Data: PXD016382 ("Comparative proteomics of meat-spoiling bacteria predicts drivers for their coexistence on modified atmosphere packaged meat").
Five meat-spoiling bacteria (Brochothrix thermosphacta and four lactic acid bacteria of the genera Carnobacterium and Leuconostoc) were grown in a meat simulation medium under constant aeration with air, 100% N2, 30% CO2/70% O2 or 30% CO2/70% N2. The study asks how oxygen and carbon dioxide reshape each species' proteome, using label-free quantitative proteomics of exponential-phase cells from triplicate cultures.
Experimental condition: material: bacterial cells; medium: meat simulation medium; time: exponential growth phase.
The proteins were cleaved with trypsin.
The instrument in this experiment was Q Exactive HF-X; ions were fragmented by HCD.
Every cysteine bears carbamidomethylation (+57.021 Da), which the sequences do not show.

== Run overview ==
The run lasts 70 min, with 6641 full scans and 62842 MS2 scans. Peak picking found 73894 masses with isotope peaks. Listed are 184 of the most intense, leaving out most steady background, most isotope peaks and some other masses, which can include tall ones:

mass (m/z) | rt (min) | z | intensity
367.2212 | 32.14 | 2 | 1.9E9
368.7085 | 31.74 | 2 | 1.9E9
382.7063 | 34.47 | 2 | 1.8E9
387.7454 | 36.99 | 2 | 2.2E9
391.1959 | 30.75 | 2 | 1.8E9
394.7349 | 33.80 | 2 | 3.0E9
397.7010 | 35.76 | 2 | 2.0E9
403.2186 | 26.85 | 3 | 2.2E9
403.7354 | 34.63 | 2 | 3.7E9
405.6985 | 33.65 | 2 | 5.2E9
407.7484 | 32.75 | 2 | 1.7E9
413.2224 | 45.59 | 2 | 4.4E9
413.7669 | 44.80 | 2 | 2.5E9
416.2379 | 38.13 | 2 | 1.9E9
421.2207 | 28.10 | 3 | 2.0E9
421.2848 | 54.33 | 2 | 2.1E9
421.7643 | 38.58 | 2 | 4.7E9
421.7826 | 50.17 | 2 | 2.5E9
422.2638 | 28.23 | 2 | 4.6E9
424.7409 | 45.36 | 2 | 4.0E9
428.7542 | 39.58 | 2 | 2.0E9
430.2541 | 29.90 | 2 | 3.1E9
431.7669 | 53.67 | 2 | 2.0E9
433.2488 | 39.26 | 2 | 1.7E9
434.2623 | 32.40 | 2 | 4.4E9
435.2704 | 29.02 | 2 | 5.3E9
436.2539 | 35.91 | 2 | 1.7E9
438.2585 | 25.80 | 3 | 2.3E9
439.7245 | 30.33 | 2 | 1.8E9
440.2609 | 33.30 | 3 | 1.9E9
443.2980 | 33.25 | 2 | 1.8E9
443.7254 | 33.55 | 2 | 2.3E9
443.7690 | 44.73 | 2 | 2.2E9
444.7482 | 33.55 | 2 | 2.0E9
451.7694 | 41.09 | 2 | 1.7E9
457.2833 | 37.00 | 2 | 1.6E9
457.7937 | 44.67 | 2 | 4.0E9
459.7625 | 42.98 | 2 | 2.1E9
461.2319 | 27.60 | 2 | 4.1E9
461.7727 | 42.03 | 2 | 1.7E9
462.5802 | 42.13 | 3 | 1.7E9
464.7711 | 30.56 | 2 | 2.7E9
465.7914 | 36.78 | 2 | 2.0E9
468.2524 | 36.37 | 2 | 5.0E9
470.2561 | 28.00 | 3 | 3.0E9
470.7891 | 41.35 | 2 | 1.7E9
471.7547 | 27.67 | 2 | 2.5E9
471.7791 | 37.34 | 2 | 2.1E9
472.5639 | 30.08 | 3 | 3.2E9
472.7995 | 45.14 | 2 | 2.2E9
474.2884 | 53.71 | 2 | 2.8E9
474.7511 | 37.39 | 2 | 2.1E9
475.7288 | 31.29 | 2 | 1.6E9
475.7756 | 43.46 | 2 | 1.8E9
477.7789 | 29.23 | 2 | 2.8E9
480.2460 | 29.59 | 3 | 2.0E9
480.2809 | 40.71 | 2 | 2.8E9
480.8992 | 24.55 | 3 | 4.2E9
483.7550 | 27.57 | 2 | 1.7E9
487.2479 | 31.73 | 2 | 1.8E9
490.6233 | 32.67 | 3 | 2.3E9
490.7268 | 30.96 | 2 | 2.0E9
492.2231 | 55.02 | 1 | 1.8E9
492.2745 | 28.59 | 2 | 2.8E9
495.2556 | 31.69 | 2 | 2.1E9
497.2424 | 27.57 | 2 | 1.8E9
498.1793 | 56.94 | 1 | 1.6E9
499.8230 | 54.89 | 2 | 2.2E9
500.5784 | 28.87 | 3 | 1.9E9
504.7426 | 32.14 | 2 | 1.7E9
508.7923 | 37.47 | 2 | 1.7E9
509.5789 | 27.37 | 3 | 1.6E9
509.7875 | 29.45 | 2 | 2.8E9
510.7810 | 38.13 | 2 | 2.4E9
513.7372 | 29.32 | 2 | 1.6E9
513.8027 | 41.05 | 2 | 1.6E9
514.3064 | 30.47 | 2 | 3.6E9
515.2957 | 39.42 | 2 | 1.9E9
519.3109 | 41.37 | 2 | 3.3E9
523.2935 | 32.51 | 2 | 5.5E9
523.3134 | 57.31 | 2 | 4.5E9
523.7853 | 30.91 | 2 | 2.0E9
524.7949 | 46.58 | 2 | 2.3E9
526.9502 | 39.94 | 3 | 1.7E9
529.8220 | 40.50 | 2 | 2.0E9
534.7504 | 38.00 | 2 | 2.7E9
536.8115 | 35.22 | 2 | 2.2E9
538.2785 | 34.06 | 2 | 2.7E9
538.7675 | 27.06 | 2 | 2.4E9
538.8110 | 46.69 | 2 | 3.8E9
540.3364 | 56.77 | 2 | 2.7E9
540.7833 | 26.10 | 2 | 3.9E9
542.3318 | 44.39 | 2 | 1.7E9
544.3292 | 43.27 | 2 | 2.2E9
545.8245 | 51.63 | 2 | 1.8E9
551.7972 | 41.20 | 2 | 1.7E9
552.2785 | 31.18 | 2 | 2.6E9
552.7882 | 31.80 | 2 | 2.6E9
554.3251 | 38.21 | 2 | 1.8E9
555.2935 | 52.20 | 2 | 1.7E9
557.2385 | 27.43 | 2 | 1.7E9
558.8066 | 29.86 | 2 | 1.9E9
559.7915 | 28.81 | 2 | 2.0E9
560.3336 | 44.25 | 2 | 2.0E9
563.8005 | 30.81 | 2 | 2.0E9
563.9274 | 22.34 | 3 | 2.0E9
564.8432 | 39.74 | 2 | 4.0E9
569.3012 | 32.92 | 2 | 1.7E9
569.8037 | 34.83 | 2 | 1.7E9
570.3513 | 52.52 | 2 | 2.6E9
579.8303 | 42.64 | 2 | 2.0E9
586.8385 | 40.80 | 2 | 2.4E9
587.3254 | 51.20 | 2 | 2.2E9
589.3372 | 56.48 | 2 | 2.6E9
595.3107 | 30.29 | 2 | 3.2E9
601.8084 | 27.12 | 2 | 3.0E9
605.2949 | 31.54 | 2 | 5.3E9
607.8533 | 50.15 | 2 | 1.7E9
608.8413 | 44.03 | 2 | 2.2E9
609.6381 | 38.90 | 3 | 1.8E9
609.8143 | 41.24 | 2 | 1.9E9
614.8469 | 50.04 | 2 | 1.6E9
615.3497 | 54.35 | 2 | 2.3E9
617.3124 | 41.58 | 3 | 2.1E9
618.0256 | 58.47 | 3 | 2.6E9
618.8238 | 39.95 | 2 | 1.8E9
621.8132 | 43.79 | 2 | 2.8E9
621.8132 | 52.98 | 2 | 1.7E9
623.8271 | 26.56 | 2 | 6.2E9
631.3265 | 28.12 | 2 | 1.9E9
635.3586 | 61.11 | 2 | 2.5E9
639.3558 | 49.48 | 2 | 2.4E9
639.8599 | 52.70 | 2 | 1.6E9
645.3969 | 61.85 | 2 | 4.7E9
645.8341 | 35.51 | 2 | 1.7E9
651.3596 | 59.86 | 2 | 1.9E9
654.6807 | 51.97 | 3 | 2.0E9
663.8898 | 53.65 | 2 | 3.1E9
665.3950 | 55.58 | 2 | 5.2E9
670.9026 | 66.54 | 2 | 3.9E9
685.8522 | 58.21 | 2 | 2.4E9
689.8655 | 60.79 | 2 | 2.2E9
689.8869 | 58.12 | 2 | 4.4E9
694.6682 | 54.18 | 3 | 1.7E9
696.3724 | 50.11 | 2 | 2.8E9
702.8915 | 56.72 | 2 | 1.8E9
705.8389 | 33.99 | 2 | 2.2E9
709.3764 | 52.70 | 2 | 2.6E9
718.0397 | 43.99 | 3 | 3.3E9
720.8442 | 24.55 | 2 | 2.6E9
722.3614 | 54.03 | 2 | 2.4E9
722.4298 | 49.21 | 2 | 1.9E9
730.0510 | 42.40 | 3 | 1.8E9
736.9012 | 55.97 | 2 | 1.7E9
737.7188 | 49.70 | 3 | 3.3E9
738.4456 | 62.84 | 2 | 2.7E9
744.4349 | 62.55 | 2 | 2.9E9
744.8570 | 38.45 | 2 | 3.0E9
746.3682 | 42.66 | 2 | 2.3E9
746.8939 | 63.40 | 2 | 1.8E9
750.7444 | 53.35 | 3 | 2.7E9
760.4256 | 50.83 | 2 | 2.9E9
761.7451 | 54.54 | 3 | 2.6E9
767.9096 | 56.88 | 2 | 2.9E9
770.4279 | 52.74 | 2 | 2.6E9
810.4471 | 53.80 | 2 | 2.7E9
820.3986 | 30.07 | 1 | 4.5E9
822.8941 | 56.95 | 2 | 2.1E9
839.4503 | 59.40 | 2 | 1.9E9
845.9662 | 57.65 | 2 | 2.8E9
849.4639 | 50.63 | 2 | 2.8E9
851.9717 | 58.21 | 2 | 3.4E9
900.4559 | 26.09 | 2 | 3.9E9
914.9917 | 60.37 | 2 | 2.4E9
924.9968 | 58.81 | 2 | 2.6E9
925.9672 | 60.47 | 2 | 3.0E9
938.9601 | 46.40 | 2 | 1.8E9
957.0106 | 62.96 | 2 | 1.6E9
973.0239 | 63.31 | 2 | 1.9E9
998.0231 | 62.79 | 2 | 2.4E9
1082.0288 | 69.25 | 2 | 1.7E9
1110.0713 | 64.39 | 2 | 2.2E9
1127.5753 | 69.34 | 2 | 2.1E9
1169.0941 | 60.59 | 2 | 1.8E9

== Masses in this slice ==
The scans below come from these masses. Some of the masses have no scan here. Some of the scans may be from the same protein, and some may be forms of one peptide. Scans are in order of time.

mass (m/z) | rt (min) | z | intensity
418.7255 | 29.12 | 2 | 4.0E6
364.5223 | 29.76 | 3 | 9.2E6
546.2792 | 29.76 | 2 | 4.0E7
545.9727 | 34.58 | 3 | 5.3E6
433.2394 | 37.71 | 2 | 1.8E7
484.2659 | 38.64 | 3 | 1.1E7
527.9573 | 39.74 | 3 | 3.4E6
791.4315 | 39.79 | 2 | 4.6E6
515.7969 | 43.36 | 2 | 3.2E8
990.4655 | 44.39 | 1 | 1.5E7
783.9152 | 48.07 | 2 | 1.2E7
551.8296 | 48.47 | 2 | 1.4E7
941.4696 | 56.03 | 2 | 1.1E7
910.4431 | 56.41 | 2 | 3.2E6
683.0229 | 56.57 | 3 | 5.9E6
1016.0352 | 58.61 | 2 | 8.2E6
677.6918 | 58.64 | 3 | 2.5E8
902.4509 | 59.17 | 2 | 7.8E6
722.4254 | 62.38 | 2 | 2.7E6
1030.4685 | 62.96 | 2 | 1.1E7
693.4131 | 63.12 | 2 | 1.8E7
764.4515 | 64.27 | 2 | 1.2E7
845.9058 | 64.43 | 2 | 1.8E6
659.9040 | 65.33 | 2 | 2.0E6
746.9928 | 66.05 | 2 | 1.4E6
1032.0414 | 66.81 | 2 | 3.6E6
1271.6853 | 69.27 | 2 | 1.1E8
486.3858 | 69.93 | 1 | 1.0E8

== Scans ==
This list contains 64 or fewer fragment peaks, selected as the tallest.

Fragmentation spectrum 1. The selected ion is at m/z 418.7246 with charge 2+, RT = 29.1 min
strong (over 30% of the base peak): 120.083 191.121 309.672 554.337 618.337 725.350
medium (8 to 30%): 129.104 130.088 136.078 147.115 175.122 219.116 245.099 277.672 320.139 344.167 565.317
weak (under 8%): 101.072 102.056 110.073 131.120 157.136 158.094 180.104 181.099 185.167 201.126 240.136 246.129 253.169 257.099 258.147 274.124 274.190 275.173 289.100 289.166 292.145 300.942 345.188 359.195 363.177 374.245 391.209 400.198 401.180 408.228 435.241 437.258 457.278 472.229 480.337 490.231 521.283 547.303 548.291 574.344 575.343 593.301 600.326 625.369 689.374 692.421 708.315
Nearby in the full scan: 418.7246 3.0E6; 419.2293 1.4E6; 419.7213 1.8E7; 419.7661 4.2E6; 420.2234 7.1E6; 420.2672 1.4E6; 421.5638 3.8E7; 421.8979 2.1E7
Labelled peaks:
147.115 y1 +K
275.173 y2 +Q
374.245 y3 +V
521.283 y4 +M(+15.99)
618.337 y5 +P
309.672 y5 2+
689.374 y6 +A
345.188 y6 2+
219.116 b2 +FA
129.104 y1-H2O
130.088 y1-NH3
258.147 y2-NH3
554.337 y5-CH4SO
277.672 y5-CH4SO 2+
191.121 a2
245.099 internal PM(+15.99)
344.167 internal PM(+15.99)V
472.229 internal PM(+15.99)VQ
101.072 immonium Q
120.083 immonium F
Candidates, best first:
#1 FAPM(+15.99)VQK, probability 99%
Protein: Gfo/Idh/MocA family oxidoreductase (RAK27_11270, A0AAW9K3D4)

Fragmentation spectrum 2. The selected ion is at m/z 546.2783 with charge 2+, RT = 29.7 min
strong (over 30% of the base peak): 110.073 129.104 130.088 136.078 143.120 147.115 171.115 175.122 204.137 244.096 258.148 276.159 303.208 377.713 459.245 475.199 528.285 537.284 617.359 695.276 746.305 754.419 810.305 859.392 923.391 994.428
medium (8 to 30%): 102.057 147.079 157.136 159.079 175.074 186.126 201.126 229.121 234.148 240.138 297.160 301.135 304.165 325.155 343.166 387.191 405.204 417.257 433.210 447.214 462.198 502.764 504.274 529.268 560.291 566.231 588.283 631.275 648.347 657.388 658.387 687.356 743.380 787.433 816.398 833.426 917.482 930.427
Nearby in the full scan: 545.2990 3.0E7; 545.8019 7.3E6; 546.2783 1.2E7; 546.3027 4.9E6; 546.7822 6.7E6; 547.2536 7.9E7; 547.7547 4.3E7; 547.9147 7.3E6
Labelled peaks:
147.115 y1 +K
276.159 y2 +E
405.204 y3 +E
504.274 y4 +V
617.359 y5 +L
754.419 y6 +H
377.713 y6 2+
917.482 y7 +Y
459.245 y7 2+
502.764 y8 2+ +S
175.074 b2 +SS
475.199 b4 +YH
588.283 b5 +L
687.356 b6 +V
816.398 b7 +E
129.104 y1-H2O
130.088 y1-NH3
258.148 y2-H2O
387.191 y3-H2O
147.079 a2
560.291 a5
102.057 immonium E
110.073 immonium H
136.078 immonium Y
Candidates, best first:
#1 SSYHLVEEK, probability 99%
Protein: Gfo/Idh/MocA family oxidoreductase (RAK27_11270, A0AAW9K3D4)

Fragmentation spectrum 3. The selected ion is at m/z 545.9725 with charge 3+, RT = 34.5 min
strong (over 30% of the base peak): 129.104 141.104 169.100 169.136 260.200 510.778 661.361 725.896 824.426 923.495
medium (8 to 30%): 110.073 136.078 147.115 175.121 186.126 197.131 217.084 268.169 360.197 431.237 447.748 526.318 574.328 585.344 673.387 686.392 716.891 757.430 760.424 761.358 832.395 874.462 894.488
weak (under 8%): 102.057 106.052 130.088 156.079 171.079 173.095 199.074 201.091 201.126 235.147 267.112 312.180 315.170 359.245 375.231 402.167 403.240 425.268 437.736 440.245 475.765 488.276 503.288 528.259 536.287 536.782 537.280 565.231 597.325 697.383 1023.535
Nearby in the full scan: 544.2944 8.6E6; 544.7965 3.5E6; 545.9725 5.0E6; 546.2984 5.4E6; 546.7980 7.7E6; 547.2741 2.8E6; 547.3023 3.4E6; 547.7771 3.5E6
Labelled peaks:
175.121 y1 +R
359.245 y3 +AI
585.344 y5 +PE
686.392 y6 +T
757.430 y7 +A
894.488 y8 +H
447.748 y8 2+
1023.535 y9 +E
597.325 y11 2+ +GI
697.383 y13 2+ +SL
725.896 y14 2+ +G
186.126 b2 +GK
440.245 b9 2+
475.765 b10 2+ +A
716.891 y14-H2O 2+
169.100 b2-NH3
431.237 b9-H2O 2+
315.170 internal GSLG
102.057 immonium E
110.073 immonium H
Candidates, best first:
#1 GKGSLGIEHATPEAIR, probability 99%
Protein: Ribonuclease M5 (rnmV, A0AAW9JRD6)

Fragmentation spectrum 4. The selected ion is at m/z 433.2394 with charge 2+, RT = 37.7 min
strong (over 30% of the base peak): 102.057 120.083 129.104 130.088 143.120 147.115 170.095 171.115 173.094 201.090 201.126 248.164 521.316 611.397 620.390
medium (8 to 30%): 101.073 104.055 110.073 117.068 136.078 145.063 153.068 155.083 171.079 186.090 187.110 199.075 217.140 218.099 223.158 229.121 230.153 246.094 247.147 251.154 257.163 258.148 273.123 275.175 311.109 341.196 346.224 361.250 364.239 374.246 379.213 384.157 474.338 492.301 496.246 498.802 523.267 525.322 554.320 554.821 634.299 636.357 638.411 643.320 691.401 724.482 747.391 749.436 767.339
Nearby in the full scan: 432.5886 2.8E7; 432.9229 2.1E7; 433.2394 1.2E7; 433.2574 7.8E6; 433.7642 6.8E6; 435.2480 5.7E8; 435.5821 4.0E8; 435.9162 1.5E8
Labelled peaks:
147.115 y1 +K
275.175 y2 +Q
374.246 y3 +V
521.316 y4 +F
620.390 y5 +V
246.094 b2 +NM
129.104 y1-H2O
130.088 y1-NH3
257.163 y2-H2O
258.148 y2-NH3
218.099 a2
101.073 immonium Q
104.055 immonium M
120.083 immonium F
Candidates, best first:
#1 NMVFVQK, probability 99%
Protein: Gfo/Idh/MocA family oxidoreductase (RAK27_11270, A0AAW9K3D4)
Looks chimeric with: VAESGQLHLITK (3+), giving b2 171.115, y2 248.164, y3 361.250, y4 474.338, y5 611.397, y6 724.482

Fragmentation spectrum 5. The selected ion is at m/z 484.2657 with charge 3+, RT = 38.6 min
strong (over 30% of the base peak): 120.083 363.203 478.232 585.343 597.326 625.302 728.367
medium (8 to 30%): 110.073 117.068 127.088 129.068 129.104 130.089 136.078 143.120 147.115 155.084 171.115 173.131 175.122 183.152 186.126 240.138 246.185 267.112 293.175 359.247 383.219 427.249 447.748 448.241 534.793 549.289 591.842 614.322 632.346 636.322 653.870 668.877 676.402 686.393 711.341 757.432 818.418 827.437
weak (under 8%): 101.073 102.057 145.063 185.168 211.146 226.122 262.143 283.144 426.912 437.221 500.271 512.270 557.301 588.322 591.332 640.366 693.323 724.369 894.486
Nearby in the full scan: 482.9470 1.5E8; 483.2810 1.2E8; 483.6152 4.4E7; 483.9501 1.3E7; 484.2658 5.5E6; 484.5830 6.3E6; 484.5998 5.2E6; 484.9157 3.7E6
Against scan 3, the neutral mass is about 185.12 Da lighter. The peaks in common include scan 3's y1, y3, y5, y6, y7, y8, y8 2+ and y11 2+.
Labelled peaks:
175.122 y1 +R
359.247 y3 +AI
585.343 y5 +PE
293.175 y5 2+
686.393 y6 +T
757.432 y7 +A
894.486 y8 +H
447.748 y8 2+
512.270 y9 2+ +E
597.326 y11 2+ +GI
653.870 y12 2+ +L
145.063 b2 +GS
557.301 b6
588.322 y11-H2O 2+
240.138 b3-H2O
117.068 a2
437.221 internal GIEH
102.057 immonium E
110.073 immonium H
Candidates, best first:
#1 GSLGIEHATPEAIR, probability 99%
Protein: Ribonuclease M5 (rnmV, A0AAW9JRD6)
Looks chimeric with: KEELGGNVFDSTR (3+), giving y3 363.203, y4 478.232, b6 614.322, y5 625.302, y6 724.369, b7 728.367, b8 827.437

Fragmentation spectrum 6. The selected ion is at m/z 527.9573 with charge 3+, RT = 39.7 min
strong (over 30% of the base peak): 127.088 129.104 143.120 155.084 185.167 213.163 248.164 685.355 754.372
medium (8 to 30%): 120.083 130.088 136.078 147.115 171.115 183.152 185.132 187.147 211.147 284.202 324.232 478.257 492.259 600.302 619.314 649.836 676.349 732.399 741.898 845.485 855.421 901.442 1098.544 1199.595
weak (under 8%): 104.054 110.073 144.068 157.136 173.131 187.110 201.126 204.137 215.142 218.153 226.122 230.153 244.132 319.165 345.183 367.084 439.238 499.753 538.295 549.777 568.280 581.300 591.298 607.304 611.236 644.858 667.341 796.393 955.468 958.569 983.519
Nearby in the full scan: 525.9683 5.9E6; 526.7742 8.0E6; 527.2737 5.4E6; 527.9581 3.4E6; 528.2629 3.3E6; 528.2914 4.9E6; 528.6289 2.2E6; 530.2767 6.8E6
Labelled peaks:
147.115 y1 +K
248.164 y2 +T
478.257 y4 +TE
607.304 y5 +E
754.372 y6 +F
855.421 y7 +T
983.519 y8 +K
492.259 y8 2+
1098.544 y9 +D
549.777 y9 2+
1199.595 y10 +T
600.302 y10 2+
649.836 y11 2+ +V
685.355 y12 2+ +A
741.898 y13 2+ +L
213.163 b2 +VL
284.202 b3 +A
129.104 y1-H2O
130.088 y1-NH3
230.153 y2-H2O
591.298 y10-H2O 2+
676.349 y12-H2O 2+
185.167 a2
143.120 internal AV-CO
157.136 internal LA-CO
171.115 internal AV
173.131 internal VT-CO
185.132 internal LA
201.126 internal VT
244.132 internal DK
345.183 internal TDK
120.083 immonium F
Candidates, best first:
#1 VLAVTDKTFETETK, probability 99%
Protein: Thioredoxin (trxA, A0AAW9K564)

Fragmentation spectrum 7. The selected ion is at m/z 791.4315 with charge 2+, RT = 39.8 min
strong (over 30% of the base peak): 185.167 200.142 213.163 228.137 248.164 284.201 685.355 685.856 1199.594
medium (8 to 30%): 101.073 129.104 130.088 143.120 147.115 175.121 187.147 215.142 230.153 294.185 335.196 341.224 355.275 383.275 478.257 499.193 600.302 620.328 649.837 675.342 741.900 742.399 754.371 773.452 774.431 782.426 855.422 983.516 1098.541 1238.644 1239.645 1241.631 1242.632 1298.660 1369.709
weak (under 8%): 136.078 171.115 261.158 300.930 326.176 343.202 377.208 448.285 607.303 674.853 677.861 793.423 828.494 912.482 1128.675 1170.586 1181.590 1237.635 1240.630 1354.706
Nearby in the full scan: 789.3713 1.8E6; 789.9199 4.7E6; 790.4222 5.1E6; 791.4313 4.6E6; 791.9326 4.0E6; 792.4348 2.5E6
Same neutral mass as scan 6, at another charge and at about the same time. Recurring here: that scan's y7, y8, y9, y10, y10 2+, y11 2+, y12 2+ and y13 2+.
Labelled peaks:
147.115 y1 +K
248.164 y2 +T
377.208 y3 +E
478.257 y4 +T
607.303 y5 +E
754.371 y6 +F
855.422 y7 +T
983.516 y8 +K
1098.541 y9 +D
1199.594 y10 +T
600.302 y10 2+
1298.660 y11 +V
649.837 y11 2+
1369.709 y12 +A
685.355 y12 2+
741.900 y13 2+ +L
213.163 b2 +VL
284.201 b3 +A
383.275 b4 +V
828.494 b8
129.104 y1-H2O
130.088 y1-NH3
230.153 y2-H2O
1181.590 y10-H2O
185.167 a2
355.275 a4
782.426 p-H2O 2+
143.120 internal AV-CO
171.115 internal AV
685.856 y12 2+ 13C
742.399 y13 2+ 13C
Candidates, best first:
#1 VLAVTDKTFETETK, probability 99%
Protein: Thioredoxin (trxA, A0AAW9K564)

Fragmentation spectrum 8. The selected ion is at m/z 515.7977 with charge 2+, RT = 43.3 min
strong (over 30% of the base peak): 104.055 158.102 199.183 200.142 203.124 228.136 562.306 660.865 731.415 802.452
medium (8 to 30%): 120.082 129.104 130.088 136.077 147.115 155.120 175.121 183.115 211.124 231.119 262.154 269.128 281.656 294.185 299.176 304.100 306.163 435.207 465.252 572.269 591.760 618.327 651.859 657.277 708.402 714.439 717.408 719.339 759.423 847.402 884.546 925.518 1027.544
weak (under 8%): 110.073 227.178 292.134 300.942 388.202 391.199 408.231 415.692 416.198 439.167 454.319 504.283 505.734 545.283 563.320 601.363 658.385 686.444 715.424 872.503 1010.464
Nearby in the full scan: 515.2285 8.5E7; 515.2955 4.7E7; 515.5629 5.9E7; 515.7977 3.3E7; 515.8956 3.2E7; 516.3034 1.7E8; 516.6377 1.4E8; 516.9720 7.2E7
Labelled peaks:
175.121 y1 +R
262.154 y2 +S
391.199 y3 +E
504.283 y4 +I
618.327 y5 +N
731.415 y6 +L
802.452 y7 +A
228.136 b2 +NL
299.176 b3 +A
200.142 a2
Candidates, best first:
#1 NLALNIESR as its M+1 isotope, probability 90%
Protein: 6-phosphogluconate dehydrogenase, decarboxylating (gndA, A0AAW9K7Q2)
Looks chimeric with: MVMGDYQFHEMR (3+), giving b2 231.119, y2 306.163, y3 435.207, y4 572.269, y5 719.339, y6 847.402, y7 1010.464

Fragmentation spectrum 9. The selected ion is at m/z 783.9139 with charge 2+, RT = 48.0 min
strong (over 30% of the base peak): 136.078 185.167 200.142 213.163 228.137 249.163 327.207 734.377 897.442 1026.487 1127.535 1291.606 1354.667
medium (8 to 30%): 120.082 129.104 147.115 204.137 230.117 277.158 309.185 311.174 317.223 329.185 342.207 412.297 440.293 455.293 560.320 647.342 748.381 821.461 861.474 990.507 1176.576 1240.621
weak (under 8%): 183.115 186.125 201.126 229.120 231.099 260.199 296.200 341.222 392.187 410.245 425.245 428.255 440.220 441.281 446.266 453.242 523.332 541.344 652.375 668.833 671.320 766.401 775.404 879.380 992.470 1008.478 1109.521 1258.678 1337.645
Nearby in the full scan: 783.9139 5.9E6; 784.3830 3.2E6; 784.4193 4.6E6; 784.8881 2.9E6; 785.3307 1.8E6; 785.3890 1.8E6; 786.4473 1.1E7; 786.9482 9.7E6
Labelled peaks:
147.115 y1 +K
204.137 y2 +G
317.223 y3 +L
446.266 y4 +E
647.342 y6 +SN
734.377 y7 +S
897.442 y8 +Y
1026.487 y9 +E
1127.535 y10 +T
1240.621 y11 +L
1354.667 y12 +N
213.163 b2 +VL
327.207 b3 +N
440.293 b4 +L
541.344 b5 +T
129.104 y1-H2O
186.125 y2-H2O
428.255 y4-H2O
440.220 y8-H2O 2+
1008.478 y9-H2O
1109.521 y10-H2O
1337.645 y12-NH3
668.833 y12-H2O 2+
523.332 b5-H2O
652.375 b6-H2O
185.167 a2
412.297 a4
775.404 p-NH3 2+
200.142 internal LN-CO
228.137 internal LN
231.099 internal TE
311.174 internal NLT-H2O
329.185 internal NLT
341.222 internal LNL
136.078 immonium Y
Candidates, best first:
#1 VLNLTEYSSNELGK, probability 99%
Protein: Gfo/Idh/MocA family oxidoreductase (RAK27_11270, A0AAW9K3D4)
Looks chimeric with: YLDGEEITEEELK (2+), giving y2 260.199, b2 277.158, b3 392.187, y6 748.381, y7 861.474, y8 990.507, y10 1176.576, y11 1291.606

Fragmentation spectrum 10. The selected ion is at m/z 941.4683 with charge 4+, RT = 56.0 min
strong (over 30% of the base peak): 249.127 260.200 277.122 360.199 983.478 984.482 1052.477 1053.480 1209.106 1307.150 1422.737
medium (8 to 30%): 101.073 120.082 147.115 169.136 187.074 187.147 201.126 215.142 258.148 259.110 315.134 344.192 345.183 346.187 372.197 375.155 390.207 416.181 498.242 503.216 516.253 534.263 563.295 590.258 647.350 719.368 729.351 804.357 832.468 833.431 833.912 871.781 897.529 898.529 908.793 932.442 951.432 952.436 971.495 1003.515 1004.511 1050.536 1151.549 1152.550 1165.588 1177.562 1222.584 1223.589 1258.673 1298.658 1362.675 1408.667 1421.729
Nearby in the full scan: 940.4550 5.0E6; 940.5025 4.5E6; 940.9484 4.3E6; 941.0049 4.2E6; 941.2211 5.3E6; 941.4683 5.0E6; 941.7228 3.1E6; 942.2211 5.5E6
Labelled peaks:
147.115 y1 +K
260.200 y2 +I
563.295 y5 +MGD
833.431 y14 2+
971.495 y16 2+ +YI
1050.536 y18 2+ +SA
1165.588 y20 2+ +TE
1209.106 y21 2+ +S
1307.150 y23 2+ +PV
871.781 y23 3+
277.122 b2 +EF
390.207 b3 +I
534.263 b5 +SG
647.350 b6 +L
1298.658 y23-NH3 2+
1362.675 y24-NH3 2+
259.110 b2-H2O
372.197 b3-H2O
516.253 b5-H2O
1152.550 b22-NH3 2+
249.127 a2
258.148 internal ISG
315.134 internal GEQ
345.183 internal SGLS
375.155 internal STGE
416.181 internal TGEQ
101.073 immonium Q
120.082 immonium F
Candidates, best first:
#1 EFISGLSTGEQPVSTESAYISHQLCHQIVMGDIK as its M+1 isotope, probability 55%
#2 EFISGLSTGEQ(+0.98)PVSTESAYISHQLCHQIVMGDIK, probability 35%
The extra dalton could be deamidation or an isotope peak.
Protein: Gfo/Idh/MocA family oxidoreductase (RAK27_11270, A0AAW9K3D4)

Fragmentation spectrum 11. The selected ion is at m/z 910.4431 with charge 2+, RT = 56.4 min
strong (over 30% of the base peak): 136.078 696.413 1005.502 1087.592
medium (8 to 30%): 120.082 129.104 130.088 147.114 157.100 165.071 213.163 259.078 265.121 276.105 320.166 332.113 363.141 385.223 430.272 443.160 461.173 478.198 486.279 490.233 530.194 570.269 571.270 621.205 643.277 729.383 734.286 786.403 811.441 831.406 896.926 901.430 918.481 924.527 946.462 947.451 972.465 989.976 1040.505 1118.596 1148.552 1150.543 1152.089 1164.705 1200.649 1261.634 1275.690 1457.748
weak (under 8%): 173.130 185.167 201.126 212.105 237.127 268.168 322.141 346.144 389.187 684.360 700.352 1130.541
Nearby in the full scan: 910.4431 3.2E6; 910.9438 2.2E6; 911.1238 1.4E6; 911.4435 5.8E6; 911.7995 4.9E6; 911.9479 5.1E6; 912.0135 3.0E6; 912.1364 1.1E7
Labelled peaks:
147.114 y1 +K
1148.552 y10
1261.634 y11 +L
1457.748 y13 +PV
729.383 y13 2+
276.105 b2 +M(+15.99)Q
363.141 b3 +S
129.104 y1-H2O
130.088 y1-NH3
1130.541 y10-H2O
212.105 b2-CH4SO
259.078 b2-NH3
443.160 b4-NH3
901.430 p-H2O 2+
Candidates, best first:
#1 M(+15.99)QSPVLDELETEIGDK, probability 90%
Protein: Thioredoxin (trxA, A0AAW9K564)

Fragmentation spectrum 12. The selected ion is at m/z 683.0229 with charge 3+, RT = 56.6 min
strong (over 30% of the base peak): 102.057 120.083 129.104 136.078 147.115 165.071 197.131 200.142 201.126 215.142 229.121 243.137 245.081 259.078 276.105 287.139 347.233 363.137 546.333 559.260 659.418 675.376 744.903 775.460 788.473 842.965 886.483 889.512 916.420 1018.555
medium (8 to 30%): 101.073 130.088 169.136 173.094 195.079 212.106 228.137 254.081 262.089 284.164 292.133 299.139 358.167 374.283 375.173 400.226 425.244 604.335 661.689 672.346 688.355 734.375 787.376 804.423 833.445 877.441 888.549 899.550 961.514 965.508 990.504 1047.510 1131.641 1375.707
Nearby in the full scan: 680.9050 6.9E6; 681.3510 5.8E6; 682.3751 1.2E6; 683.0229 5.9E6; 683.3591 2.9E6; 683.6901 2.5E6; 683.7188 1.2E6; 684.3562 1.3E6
Compared with scan 11, the neutral mass is about 227.18 Da heavier. Shared peaks include that scan's b2, b3 and y1. Moved by the same mass, divided by the ion's charge: that scan's y10 to 1375.707 (y12 here), y13 2+ to 842.965 (y15 2+ here).
Labelled peaks:
147.115 y1 +K
374.283 y3 +KV
546.333 y5 +GD
659.418 y6 +I
889.512 y8 +TE
1018.555 y9 +E
1131.641 y10 +L
1375.707 y12 +DE
688.355 y12 2+
744.903 y13 2+ +L
842.965 y15 2+ +PV
886.483 y16 2+ +S
276.105 b2 +M(+15.99)Q
363.137 b3 +S
559.260 b5 +PV
672.346 b6 +L
787.376 b7 +D
916.420 b8 +E
129.104 y1-H2O
130.088 y1-NH3
212.106 b2-CH4SO
259.078 b2-NH3
299.139 b3-CH4SO
965.508 b9-CH4SO
661.689 p-CH4SO 3+
169.136 internal PV-CO
197.131 internal PV
201.126 internal LD-CO
215.142 internal EL-CO
229.121 internal LD
243.137 internal EL
245.081 internal DE
284.164 internal SPV
358.167 internal LDE
400.226 internal GDKV
425.244 internal PVLD
101.073 immonium Q
102.057 immonium E
Candidates, best first:
#1 M(+15.99)QSPVLDELETEIGDKVK, probability 99%
Protein: Thioredoxin (trxA, A0AAW9K564)

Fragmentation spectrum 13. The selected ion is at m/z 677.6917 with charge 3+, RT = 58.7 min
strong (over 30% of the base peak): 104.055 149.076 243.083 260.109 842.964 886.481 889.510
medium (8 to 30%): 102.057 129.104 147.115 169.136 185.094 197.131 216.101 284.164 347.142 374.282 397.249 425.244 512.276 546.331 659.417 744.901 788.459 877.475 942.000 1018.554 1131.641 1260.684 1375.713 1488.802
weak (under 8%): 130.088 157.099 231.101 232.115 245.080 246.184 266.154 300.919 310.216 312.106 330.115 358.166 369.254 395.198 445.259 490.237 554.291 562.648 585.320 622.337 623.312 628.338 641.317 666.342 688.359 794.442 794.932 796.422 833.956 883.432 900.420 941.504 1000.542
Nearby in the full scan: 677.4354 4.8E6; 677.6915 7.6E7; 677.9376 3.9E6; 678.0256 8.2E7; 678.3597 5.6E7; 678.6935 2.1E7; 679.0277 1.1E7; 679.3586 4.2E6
Relative to scan 12, the neutral mass is about 15.99 Da lighter. The peaks in common include that scan's y8, y9, y10, y12, y12 2+, y13 2+, y15 2+ and y16 2+. Moved by the same mass: that scan's b2 to 260.109, b3 to 347.142, b8 to 900.420.
Labelled peaks:
147.115 y1 +K
246.184 y2 +V
374.282 y3 +K
546.331 y5 +GD
659.417 y6 +I
788.459 y7 +E
889.510 y8 +T
445.259 y8 2+
1018.554 y9 +E
1131.641 y10 +L
1260.684 y11 +E
1375.713 y12 +D
688.359 y12 2+
1488.802 y13 +L
744.901 y13 2+
794.442 y14 2+ +V
842.964 y15 2+ +P
886.481 y16 2+ +S
260.109 b2 +MQ
347.142 b3 +S
900.420 b8
129.104 y1-H2O
130.088 y1-NH3
1000.542 y9-H2O
622.337 y11-NH3 2+
833.956 y15-H2O 2+
877.475 y16-H2O 2+
941.504 y17-H2O 2+
942.000 y17-NH3 2+
243.083 b2-NH3
330.115 b3-NH3
232.115 a2
157.099 internal SP-CO
169.136 internal PV-CO
185.094 internal SP
197.131 internal PV
216.101 internal QS
231.101 internal ET
245.080 internal DE
266.154 internal SPV-H2O
284.164 internal SPV
310.216 internal PVL
358.166 internal LDE
397.249 internal SPVL
425.244 internal PVLD
554.291 internal PVLDE
102.057 immonium E
104.055 immonium M
Candidates, best first:
#1 MQSPVLDELETEIGDKVK, probability 99%
Protein: Thioredoxin (trxA, A0AAW9K564)

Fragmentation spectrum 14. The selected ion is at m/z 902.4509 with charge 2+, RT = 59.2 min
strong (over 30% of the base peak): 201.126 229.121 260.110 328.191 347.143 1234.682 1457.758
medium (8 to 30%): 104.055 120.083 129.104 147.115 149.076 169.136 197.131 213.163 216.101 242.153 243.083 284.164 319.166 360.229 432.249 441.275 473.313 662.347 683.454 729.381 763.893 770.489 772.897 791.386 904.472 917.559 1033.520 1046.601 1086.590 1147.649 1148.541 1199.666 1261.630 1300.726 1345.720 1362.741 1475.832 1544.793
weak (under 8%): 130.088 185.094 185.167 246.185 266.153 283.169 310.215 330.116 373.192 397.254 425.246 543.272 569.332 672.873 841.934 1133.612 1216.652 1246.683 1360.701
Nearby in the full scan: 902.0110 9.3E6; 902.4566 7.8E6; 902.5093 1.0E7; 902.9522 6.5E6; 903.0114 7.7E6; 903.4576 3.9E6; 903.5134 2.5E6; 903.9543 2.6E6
Relative to scan 11, this peptide measures about 15.98 Da lighter. Shared peaks include scan 11's y1, y10, y11, y13 and y13 2+.
Labelled peaks:
147.115 y1 +K
319.166 y3 +GD
432.249 y4 +I
662.347 y6 +TE
791.386 y7 +E
904.472 y8 +L
1033.520 y9 +E
1148.541 y10 +D
1261.630 y11 +L
1360.701 y12 +V
1457.758 y13 +P
729.381 y13 2+
1544.793 y14 +S
772.897 y14 2+
260.110 b2 +MQ
347.143 b3 +S
543.272 b5 +PV
129.104 y1-H2O
130.088 y1-NH3
763.893 y14-H2O 2+
243.083 b2-NH3
330.116 b3-NH3
266.153 internal SPV-H2O
284.164 internal SPV
310.215 internal PVL
328.191 internal VLD
425.246 internal PVLD
104.055 immonium M
Candidates, best first:
#1 MQSPVLDELETEIGDK, probability 99%
Protein: Thioredoxin (trxA, A0AAW9K564)

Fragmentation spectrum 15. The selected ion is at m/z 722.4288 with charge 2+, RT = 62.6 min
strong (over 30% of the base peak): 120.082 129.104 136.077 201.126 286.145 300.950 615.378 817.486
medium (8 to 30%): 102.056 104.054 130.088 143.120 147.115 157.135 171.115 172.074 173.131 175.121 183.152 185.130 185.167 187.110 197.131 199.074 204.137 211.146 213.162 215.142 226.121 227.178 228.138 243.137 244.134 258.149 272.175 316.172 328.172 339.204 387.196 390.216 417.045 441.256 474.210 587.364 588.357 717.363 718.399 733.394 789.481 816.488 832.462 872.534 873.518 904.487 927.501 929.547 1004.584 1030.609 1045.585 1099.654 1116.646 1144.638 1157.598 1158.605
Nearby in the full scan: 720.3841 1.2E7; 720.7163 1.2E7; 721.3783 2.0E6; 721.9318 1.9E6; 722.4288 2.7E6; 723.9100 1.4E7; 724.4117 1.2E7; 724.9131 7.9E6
Labelled peaks: nothing assigned
Candidates, best first: no peptide assigned

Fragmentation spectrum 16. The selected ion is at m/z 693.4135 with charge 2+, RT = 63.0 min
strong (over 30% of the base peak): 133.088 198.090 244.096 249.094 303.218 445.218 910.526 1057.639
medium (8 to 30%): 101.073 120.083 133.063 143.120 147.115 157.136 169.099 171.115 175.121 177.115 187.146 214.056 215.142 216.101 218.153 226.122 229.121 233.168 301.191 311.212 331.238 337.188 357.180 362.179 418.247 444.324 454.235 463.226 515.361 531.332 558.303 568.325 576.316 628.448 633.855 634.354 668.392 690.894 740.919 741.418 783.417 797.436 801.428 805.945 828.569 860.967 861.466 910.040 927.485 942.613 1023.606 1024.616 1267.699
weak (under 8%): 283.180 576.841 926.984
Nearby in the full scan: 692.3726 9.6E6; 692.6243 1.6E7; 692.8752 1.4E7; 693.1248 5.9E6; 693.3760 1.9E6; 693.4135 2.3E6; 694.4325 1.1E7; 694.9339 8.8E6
Labelled peaks:
147.115 y1 +K
218.153 y2 +A
331.238 y3 +I
444.324 y4 +L
515.361 y5 +A
628.448 y6 +L
828.569 y8 +SI
942.613 y9 +N
1057.639 y10 +D
216.101 b3 +GSA
198.090 b3-H2O
Candidates, best first:
#1 GSAIDNSILALIAK, probability 99%
Protein: Ribonuclease M5 (rnmV, A0AAW9JRD6)

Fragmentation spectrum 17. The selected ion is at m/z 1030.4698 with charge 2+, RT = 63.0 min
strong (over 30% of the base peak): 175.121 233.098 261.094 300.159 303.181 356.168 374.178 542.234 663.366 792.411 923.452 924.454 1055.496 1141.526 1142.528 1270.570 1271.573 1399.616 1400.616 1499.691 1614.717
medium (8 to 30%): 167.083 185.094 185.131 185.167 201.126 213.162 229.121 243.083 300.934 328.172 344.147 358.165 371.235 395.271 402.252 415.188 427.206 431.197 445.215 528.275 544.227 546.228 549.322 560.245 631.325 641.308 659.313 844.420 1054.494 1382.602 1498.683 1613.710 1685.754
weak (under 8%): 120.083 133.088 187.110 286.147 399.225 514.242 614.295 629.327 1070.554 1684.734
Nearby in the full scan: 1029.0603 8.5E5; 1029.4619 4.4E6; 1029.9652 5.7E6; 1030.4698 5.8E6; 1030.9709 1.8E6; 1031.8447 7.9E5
Labelled peaks: nothing assigned
Candidates, best first: none found

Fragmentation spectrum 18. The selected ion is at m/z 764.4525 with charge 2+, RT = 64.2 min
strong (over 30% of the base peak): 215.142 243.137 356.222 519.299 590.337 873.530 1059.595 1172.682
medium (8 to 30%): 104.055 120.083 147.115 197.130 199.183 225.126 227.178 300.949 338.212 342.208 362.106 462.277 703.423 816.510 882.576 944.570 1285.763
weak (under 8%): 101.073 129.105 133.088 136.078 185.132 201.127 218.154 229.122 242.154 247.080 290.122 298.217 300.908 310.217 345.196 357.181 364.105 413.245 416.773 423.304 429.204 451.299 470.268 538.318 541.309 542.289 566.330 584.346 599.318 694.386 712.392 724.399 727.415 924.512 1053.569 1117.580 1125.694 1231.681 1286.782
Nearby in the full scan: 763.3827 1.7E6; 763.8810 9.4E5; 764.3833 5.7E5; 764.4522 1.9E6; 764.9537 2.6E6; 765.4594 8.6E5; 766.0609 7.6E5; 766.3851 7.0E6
Labelled peaks:
147.115 y1 +K
218.154 y2 +A
462.277 y4 +PF
519.299 y5 +G
590.337 y6 +A
703.423 y7 +L
816.510 y8 +L
873.530 y9 +G
944.570 y10 +A
1059.595 y11 +D
1172.682 y12 +I
1285.763 y13 +L
243.137 b2 +EL
356.222 b3 +L
712.392 b7
129.105 y1-H2O
201.127 y2-NH3
225.126 b2-H2O
338.212 b3-H2O
451.299 b4-H2O
566.330 b5-H2O
694.386 b7-H2O
215.142 a2
185.132 internal LA
199.183 internal LL-CO
227.178 internal LL
229.122 internal ID
242.154 internal AGL
298.217 internal LLA
342.208 internal LID
357.181 internal IDAG
413.245 internal LIDA
120.083 immonium F
Candidates, best first:
#1 ELLIDAGLLAGPFAK, probability 99%
Protein: Ribonuclease M5 (rnmV, A0AAW9JRD6)

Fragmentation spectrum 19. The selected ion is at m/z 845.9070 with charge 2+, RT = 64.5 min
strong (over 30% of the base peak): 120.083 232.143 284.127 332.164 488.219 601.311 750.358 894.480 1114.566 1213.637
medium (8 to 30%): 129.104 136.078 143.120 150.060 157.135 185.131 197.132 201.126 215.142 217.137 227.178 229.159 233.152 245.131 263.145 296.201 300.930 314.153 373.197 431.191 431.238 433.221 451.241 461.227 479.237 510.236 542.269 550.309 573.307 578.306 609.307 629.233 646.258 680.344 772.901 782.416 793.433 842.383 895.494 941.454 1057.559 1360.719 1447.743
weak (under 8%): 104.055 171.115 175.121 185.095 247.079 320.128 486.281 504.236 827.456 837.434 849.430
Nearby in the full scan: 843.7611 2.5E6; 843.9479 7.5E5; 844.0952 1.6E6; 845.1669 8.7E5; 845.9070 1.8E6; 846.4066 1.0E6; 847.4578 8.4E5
Labelled peaks:
150.060 y1 +M
263.145 y2 +I
750.358 y7
849.430 y8 +V
247.079 b2 +MD
646.258 b6
842.383 b8 +PV
941.454 b9 +V
629.233 b6-NH3
104.055 immonium M
120.083 immonium F
Candidates, best first:
#1 MDVDANPVVPADFGIM, probability 90%
Protein: Thioredoxin (trxA, A0AAW9K564)

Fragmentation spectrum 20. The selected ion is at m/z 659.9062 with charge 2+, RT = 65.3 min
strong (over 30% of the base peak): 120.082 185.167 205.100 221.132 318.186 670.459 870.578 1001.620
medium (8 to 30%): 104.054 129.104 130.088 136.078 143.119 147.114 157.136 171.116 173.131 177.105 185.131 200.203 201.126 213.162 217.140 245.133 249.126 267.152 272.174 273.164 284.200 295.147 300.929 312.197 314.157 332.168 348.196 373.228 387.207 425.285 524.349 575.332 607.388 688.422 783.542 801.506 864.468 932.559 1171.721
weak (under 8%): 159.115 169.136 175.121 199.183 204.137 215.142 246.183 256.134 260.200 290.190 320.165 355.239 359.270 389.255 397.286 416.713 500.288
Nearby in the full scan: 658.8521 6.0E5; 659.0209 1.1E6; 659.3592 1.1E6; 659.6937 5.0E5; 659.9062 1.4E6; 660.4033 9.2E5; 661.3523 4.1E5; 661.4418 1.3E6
Labelled peaks:
147.114 y1 +K
246.183 y2 +V
359.270 y3 +L
670.459 y6 +PTL
783.542 y7 +I
870.578 y8 +S
1001.620 y9 +M
1171.721 y11 +GI
205.100 b2 +FG
318.186 b3 +I
129.104 y1-H2O
130.088 y1-NH3
177.105 a2
290.190 a3
143.119 internal GI-CO
171.116 internal GI
173.131 internal SI-CO
185.167 internal LV-CO
201.126 internal SI
213.162 internal LV
215.142 internal TL
217.140 internal IM-CO
245.133 internal IM
312.197 internal IPT
314.157 internal IMS-H2O
332.168 internal IMS
524.349 internal PTLLV
104.054 immonium M
120.082 immonium F
Candidates, best first:
#1 FGIMSIPTLLVK, probability 99%
Protein: Thioredoxin (trxA, A0AAW9K564)

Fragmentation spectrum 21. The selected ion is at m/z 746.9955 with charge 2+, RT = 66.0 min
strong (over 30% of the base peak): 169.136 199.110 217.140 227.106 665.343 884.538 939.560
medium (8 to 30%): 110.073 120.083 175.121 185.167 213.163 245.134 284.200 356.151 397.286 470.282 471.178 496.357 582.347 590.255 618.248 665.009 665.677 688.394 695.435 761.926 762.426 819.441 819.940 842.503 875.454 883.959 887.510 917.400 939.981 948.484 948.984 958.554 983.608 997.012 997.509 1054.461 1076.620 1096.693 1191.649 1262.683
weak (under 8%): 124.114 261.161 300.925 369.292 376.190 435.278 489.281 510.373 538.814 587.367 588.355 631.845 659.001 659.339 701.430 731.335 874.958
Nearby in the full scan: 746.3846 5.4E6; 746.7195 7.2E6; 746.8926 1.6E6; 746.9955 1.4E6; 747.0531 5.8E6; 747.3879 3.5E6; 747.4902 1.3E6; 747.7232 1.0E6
Labelled peaks:
587.367 y5
884.538 y8 +PIS
983.608 y9 +V
1096.693 y10 +L
213.163 b2 +IV
284.200 b3 +A
397.286 b4 +I
510.373 b5 +L
185.167 a2
369.292 a4
Candidates, best first:
#1 IVAILVPISPMLVK, probability 75%
Protein: MDR family MFS transporter (RAK27_03390, A0AAW9K1N7), if the peptide is right

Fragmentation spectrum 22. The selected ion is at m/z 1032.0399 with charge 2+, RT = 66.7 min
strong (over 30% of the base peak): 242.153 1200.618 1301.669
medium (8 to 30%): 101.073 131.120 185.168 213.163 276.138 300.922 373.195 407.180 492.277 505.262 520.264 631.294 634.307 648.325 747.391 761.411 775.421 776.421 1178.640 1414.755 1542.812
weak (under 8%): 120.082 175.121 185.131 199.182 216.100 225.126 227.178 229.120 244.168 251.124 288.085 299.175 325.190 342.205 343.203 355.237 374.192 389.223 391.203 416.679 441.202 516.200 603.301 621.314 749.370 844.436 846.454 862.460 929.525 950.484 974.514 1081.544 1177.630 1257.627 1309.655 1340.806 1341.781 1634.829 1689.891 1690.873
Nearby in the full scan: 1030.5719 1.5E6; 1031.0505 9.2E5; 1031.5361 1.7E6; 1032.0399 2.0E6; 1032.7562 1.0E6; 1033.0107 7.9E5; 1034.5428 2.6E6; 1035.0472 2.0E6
Labelled peaks:
175.121 y1 +R
505.262 y4 +AMQ
634.307 y5 +E
747.391 y6 +I
846.454 y7 +V
974.514 y8 +Q
1200.618 y10 +PE
1301.669 y11 +T
1414.755 y12 +I
1542.812 y13 +Q
1689.891 y14 +F
242.153 b2 +LQ
373.195 b3 +M
520.264 b4 +F
648.325 b5 +Q
761.411 b6 +I
862.460 b7 +T
225.126 b2-NH3
631.294 b5-NH3
185.168 internal VI-CO
213.163 internal VI
276.138 internal FQ
325.190 internal QIT-H2O
342.205 internal VIE
343.203 internal QIT
389.223 internal FQI
407.180 internal QMF
101.073 immonium Q
120.082 immonium F
Candidates, best first:
#1 LQMFQITPEQVIEAMQR as its M+1 isotope, probability 99%
Protein: Ribonuclease M5 (rnmV, A0AAW9JRD6)

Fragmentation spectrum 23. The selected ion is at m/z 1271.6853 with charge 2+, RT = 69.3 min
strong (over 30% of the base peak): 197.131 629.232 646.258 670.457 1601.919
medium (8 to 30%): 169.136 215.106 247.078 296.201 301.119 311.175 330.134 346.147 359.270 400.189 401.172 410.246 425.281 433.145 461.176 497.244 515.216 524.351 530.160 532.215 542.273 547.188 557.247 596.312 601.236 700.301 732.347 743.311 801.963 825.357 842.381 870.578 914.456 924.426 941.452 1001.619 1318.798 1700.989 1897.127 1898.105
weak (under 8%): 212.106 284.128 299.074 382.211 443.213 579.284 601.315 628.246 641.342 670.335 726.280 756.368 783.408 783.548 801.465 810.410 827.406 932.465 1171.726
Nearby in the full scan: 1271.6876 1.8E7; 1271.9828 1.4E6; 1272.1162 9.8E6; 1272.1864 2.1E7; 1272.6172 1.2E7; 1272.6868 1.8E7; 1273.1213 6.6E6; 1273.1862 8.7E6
Against scan 19, the neutral mass is about 851.56 Da heavier. The peaks in common include that scan's b2, b6, b8 and b9. Shifted by that mass: that scan's y1 to 1001.619 (y9 here), y7 to 1601.919 (y15 here), y8 to 1700.989 (y16 here).
Labelled peaks:
359.270 y3 +LVK
670.457 y6 +PTL
783.548 y7 +I
870.578 y8 +S
1001.619 y9 +M
1171.726 y11 +GI
1318.798 y12 +F
1601.919 y15 +PAD
801.465 y15 2+
1700.989 y16 +V
1897.127 y18 +PV
247.078 b2 +MD
346.147 b3 +V
461.176 b4 +D
532.215 b5 +A
646.258 b6 +N
743.311 b7 +P
842.381 b8 +V
941.452 b9 +V
628.246 b6-H2O
629.232 b6-NH3
726.280 b7-NH3
825.357 b8-NH3
924.426 b9-NH3
169.136 internal PV-CO
197.131 internal PV
212.106 internal NP
215.106 internal DV
284.128 internal PAD
296.201 internal PVV
301.119 internal DAN
311.175 internal NPV
330.134 internal DVD
382.211 internal ANPV
400.189 internal VDAN
401.172 internal DVDA
410.246 internal NPVV
425.281 internal IPTL
524.351 internal PTLLV
801.963 y15 2+ 13C
Candidates, best first:
#1 MDVDANPVVPADFGIMSIPTLLVK, probability 99%
Protein: Thioredoxin (trxA, A0AAW9K564)

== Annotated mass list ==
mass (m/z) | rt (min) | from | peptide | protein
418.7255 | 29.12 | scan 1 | FAPM(+15.99)VQK | Gfo/Idh/MocA family oxidoreductase (A0AAW9K3D4)
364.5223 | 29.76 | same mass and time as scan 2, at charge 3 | SSYHLVEEK | Gfo/Idh/MocA family oxidoreductase (A0AAW9K3D4)
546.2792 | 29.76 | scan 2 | SSYHLVEEK | Gfo/Idh/MocA family oxidoreductase (A0AAW9K3D4)
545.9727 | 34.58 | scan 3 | GKGSLGIEHATPEAIR | rnmV
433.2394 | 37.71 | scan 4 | NMVFVQK | Gfo/Idh/MocA family oxidoreductase (A0AAW9K3D4)
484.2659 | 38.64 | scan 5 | GSLGIEHATPEAIR | rnmV
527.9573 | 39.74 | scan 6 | VLAVTDKTFETETK | trxA
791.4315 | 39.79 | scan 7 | VLAVTDKTFETETK | trxA
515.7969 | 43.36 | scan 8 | NLALNIESR as its M+1 isotope | gndA
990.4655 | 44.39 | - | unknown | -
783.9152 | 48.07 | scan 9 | VLNLTEYSSNELGK | Gfo/Idh/MocA family oxidoreductase (A0AAW9K3D4)
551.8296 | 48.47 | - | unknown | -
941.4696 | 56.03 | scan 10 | EFISGLSTGEQPVSTESAYISHQLCHQIVMGDIK as its M+1 isotope (uncertain) | Gfo/Idh/MocA family oxidoreductase (A0AAW9K3D4)
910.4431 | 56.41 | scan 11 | M(+15.99)QSPVLDELETEIGDK | trxA
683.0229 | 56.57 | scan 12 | M(+15.99)QSPVLDELETEIGDKVK | trxA
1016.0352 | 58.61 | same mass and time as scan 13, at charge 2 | MQSPVLDELETEIGDKVK | trxA
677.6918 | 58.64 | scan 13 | MQSPVLDELETEIGDKVK | trxA
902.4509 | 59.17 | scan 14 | MQSPVLDELETEIGDK | trxA
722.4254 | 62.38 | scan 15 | unknown | -
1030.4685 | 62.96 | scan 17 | unknown | -
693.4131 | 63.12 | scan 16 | GSAIDNSILALIAK | rnmV
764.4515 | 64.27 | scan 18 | ELLIDAGLLAGPFAK | rnmV
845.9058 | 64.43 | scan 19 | MDVDANPVVPADFGIM | trxA
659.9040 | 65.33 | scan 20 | FGIMSIPTLLVK | trxA
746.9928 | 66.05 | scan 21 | IVAILVPISPMLVK (uncertain) | MDR family MFS transporter (A0AAW9K1N7), if the peptide is right
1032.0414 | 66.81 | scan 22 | LQMFQITPEQVIEAMQR as its M+1 isotope | rnmV
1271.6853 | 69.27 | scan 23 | MDVDANPVVPADFGIMSIPTLLVK | trxA
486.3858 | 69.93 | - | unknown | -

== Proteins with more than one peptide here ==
- Scans 1, 2, 4, 9 and 10: 5 peptides of Gfo/Idh/MocA family oxidoreductase (RAK27_11270, A0AAW9K3D4). These scans cover residues 125-131, 139-145, 180-188, 231-244 and 268-301 of its 304 residues.
- Scans 3, 5, 16, 18 and 22: 5 peptides of Ribonuclease M5 (rnmV, A0AAW9JRD6). These scans cover residues 32-45, 90-105, 125-139 and 163-179 of its 188 residues.
- Scans 6, 7, 11, 12, 13, 14, 19, 20 and 23: 6 peptides of Thioredoxin (trxA, A0AAW9K564). These scans cover residues 2-15, 33-50 and 54-77 of its 103 residues.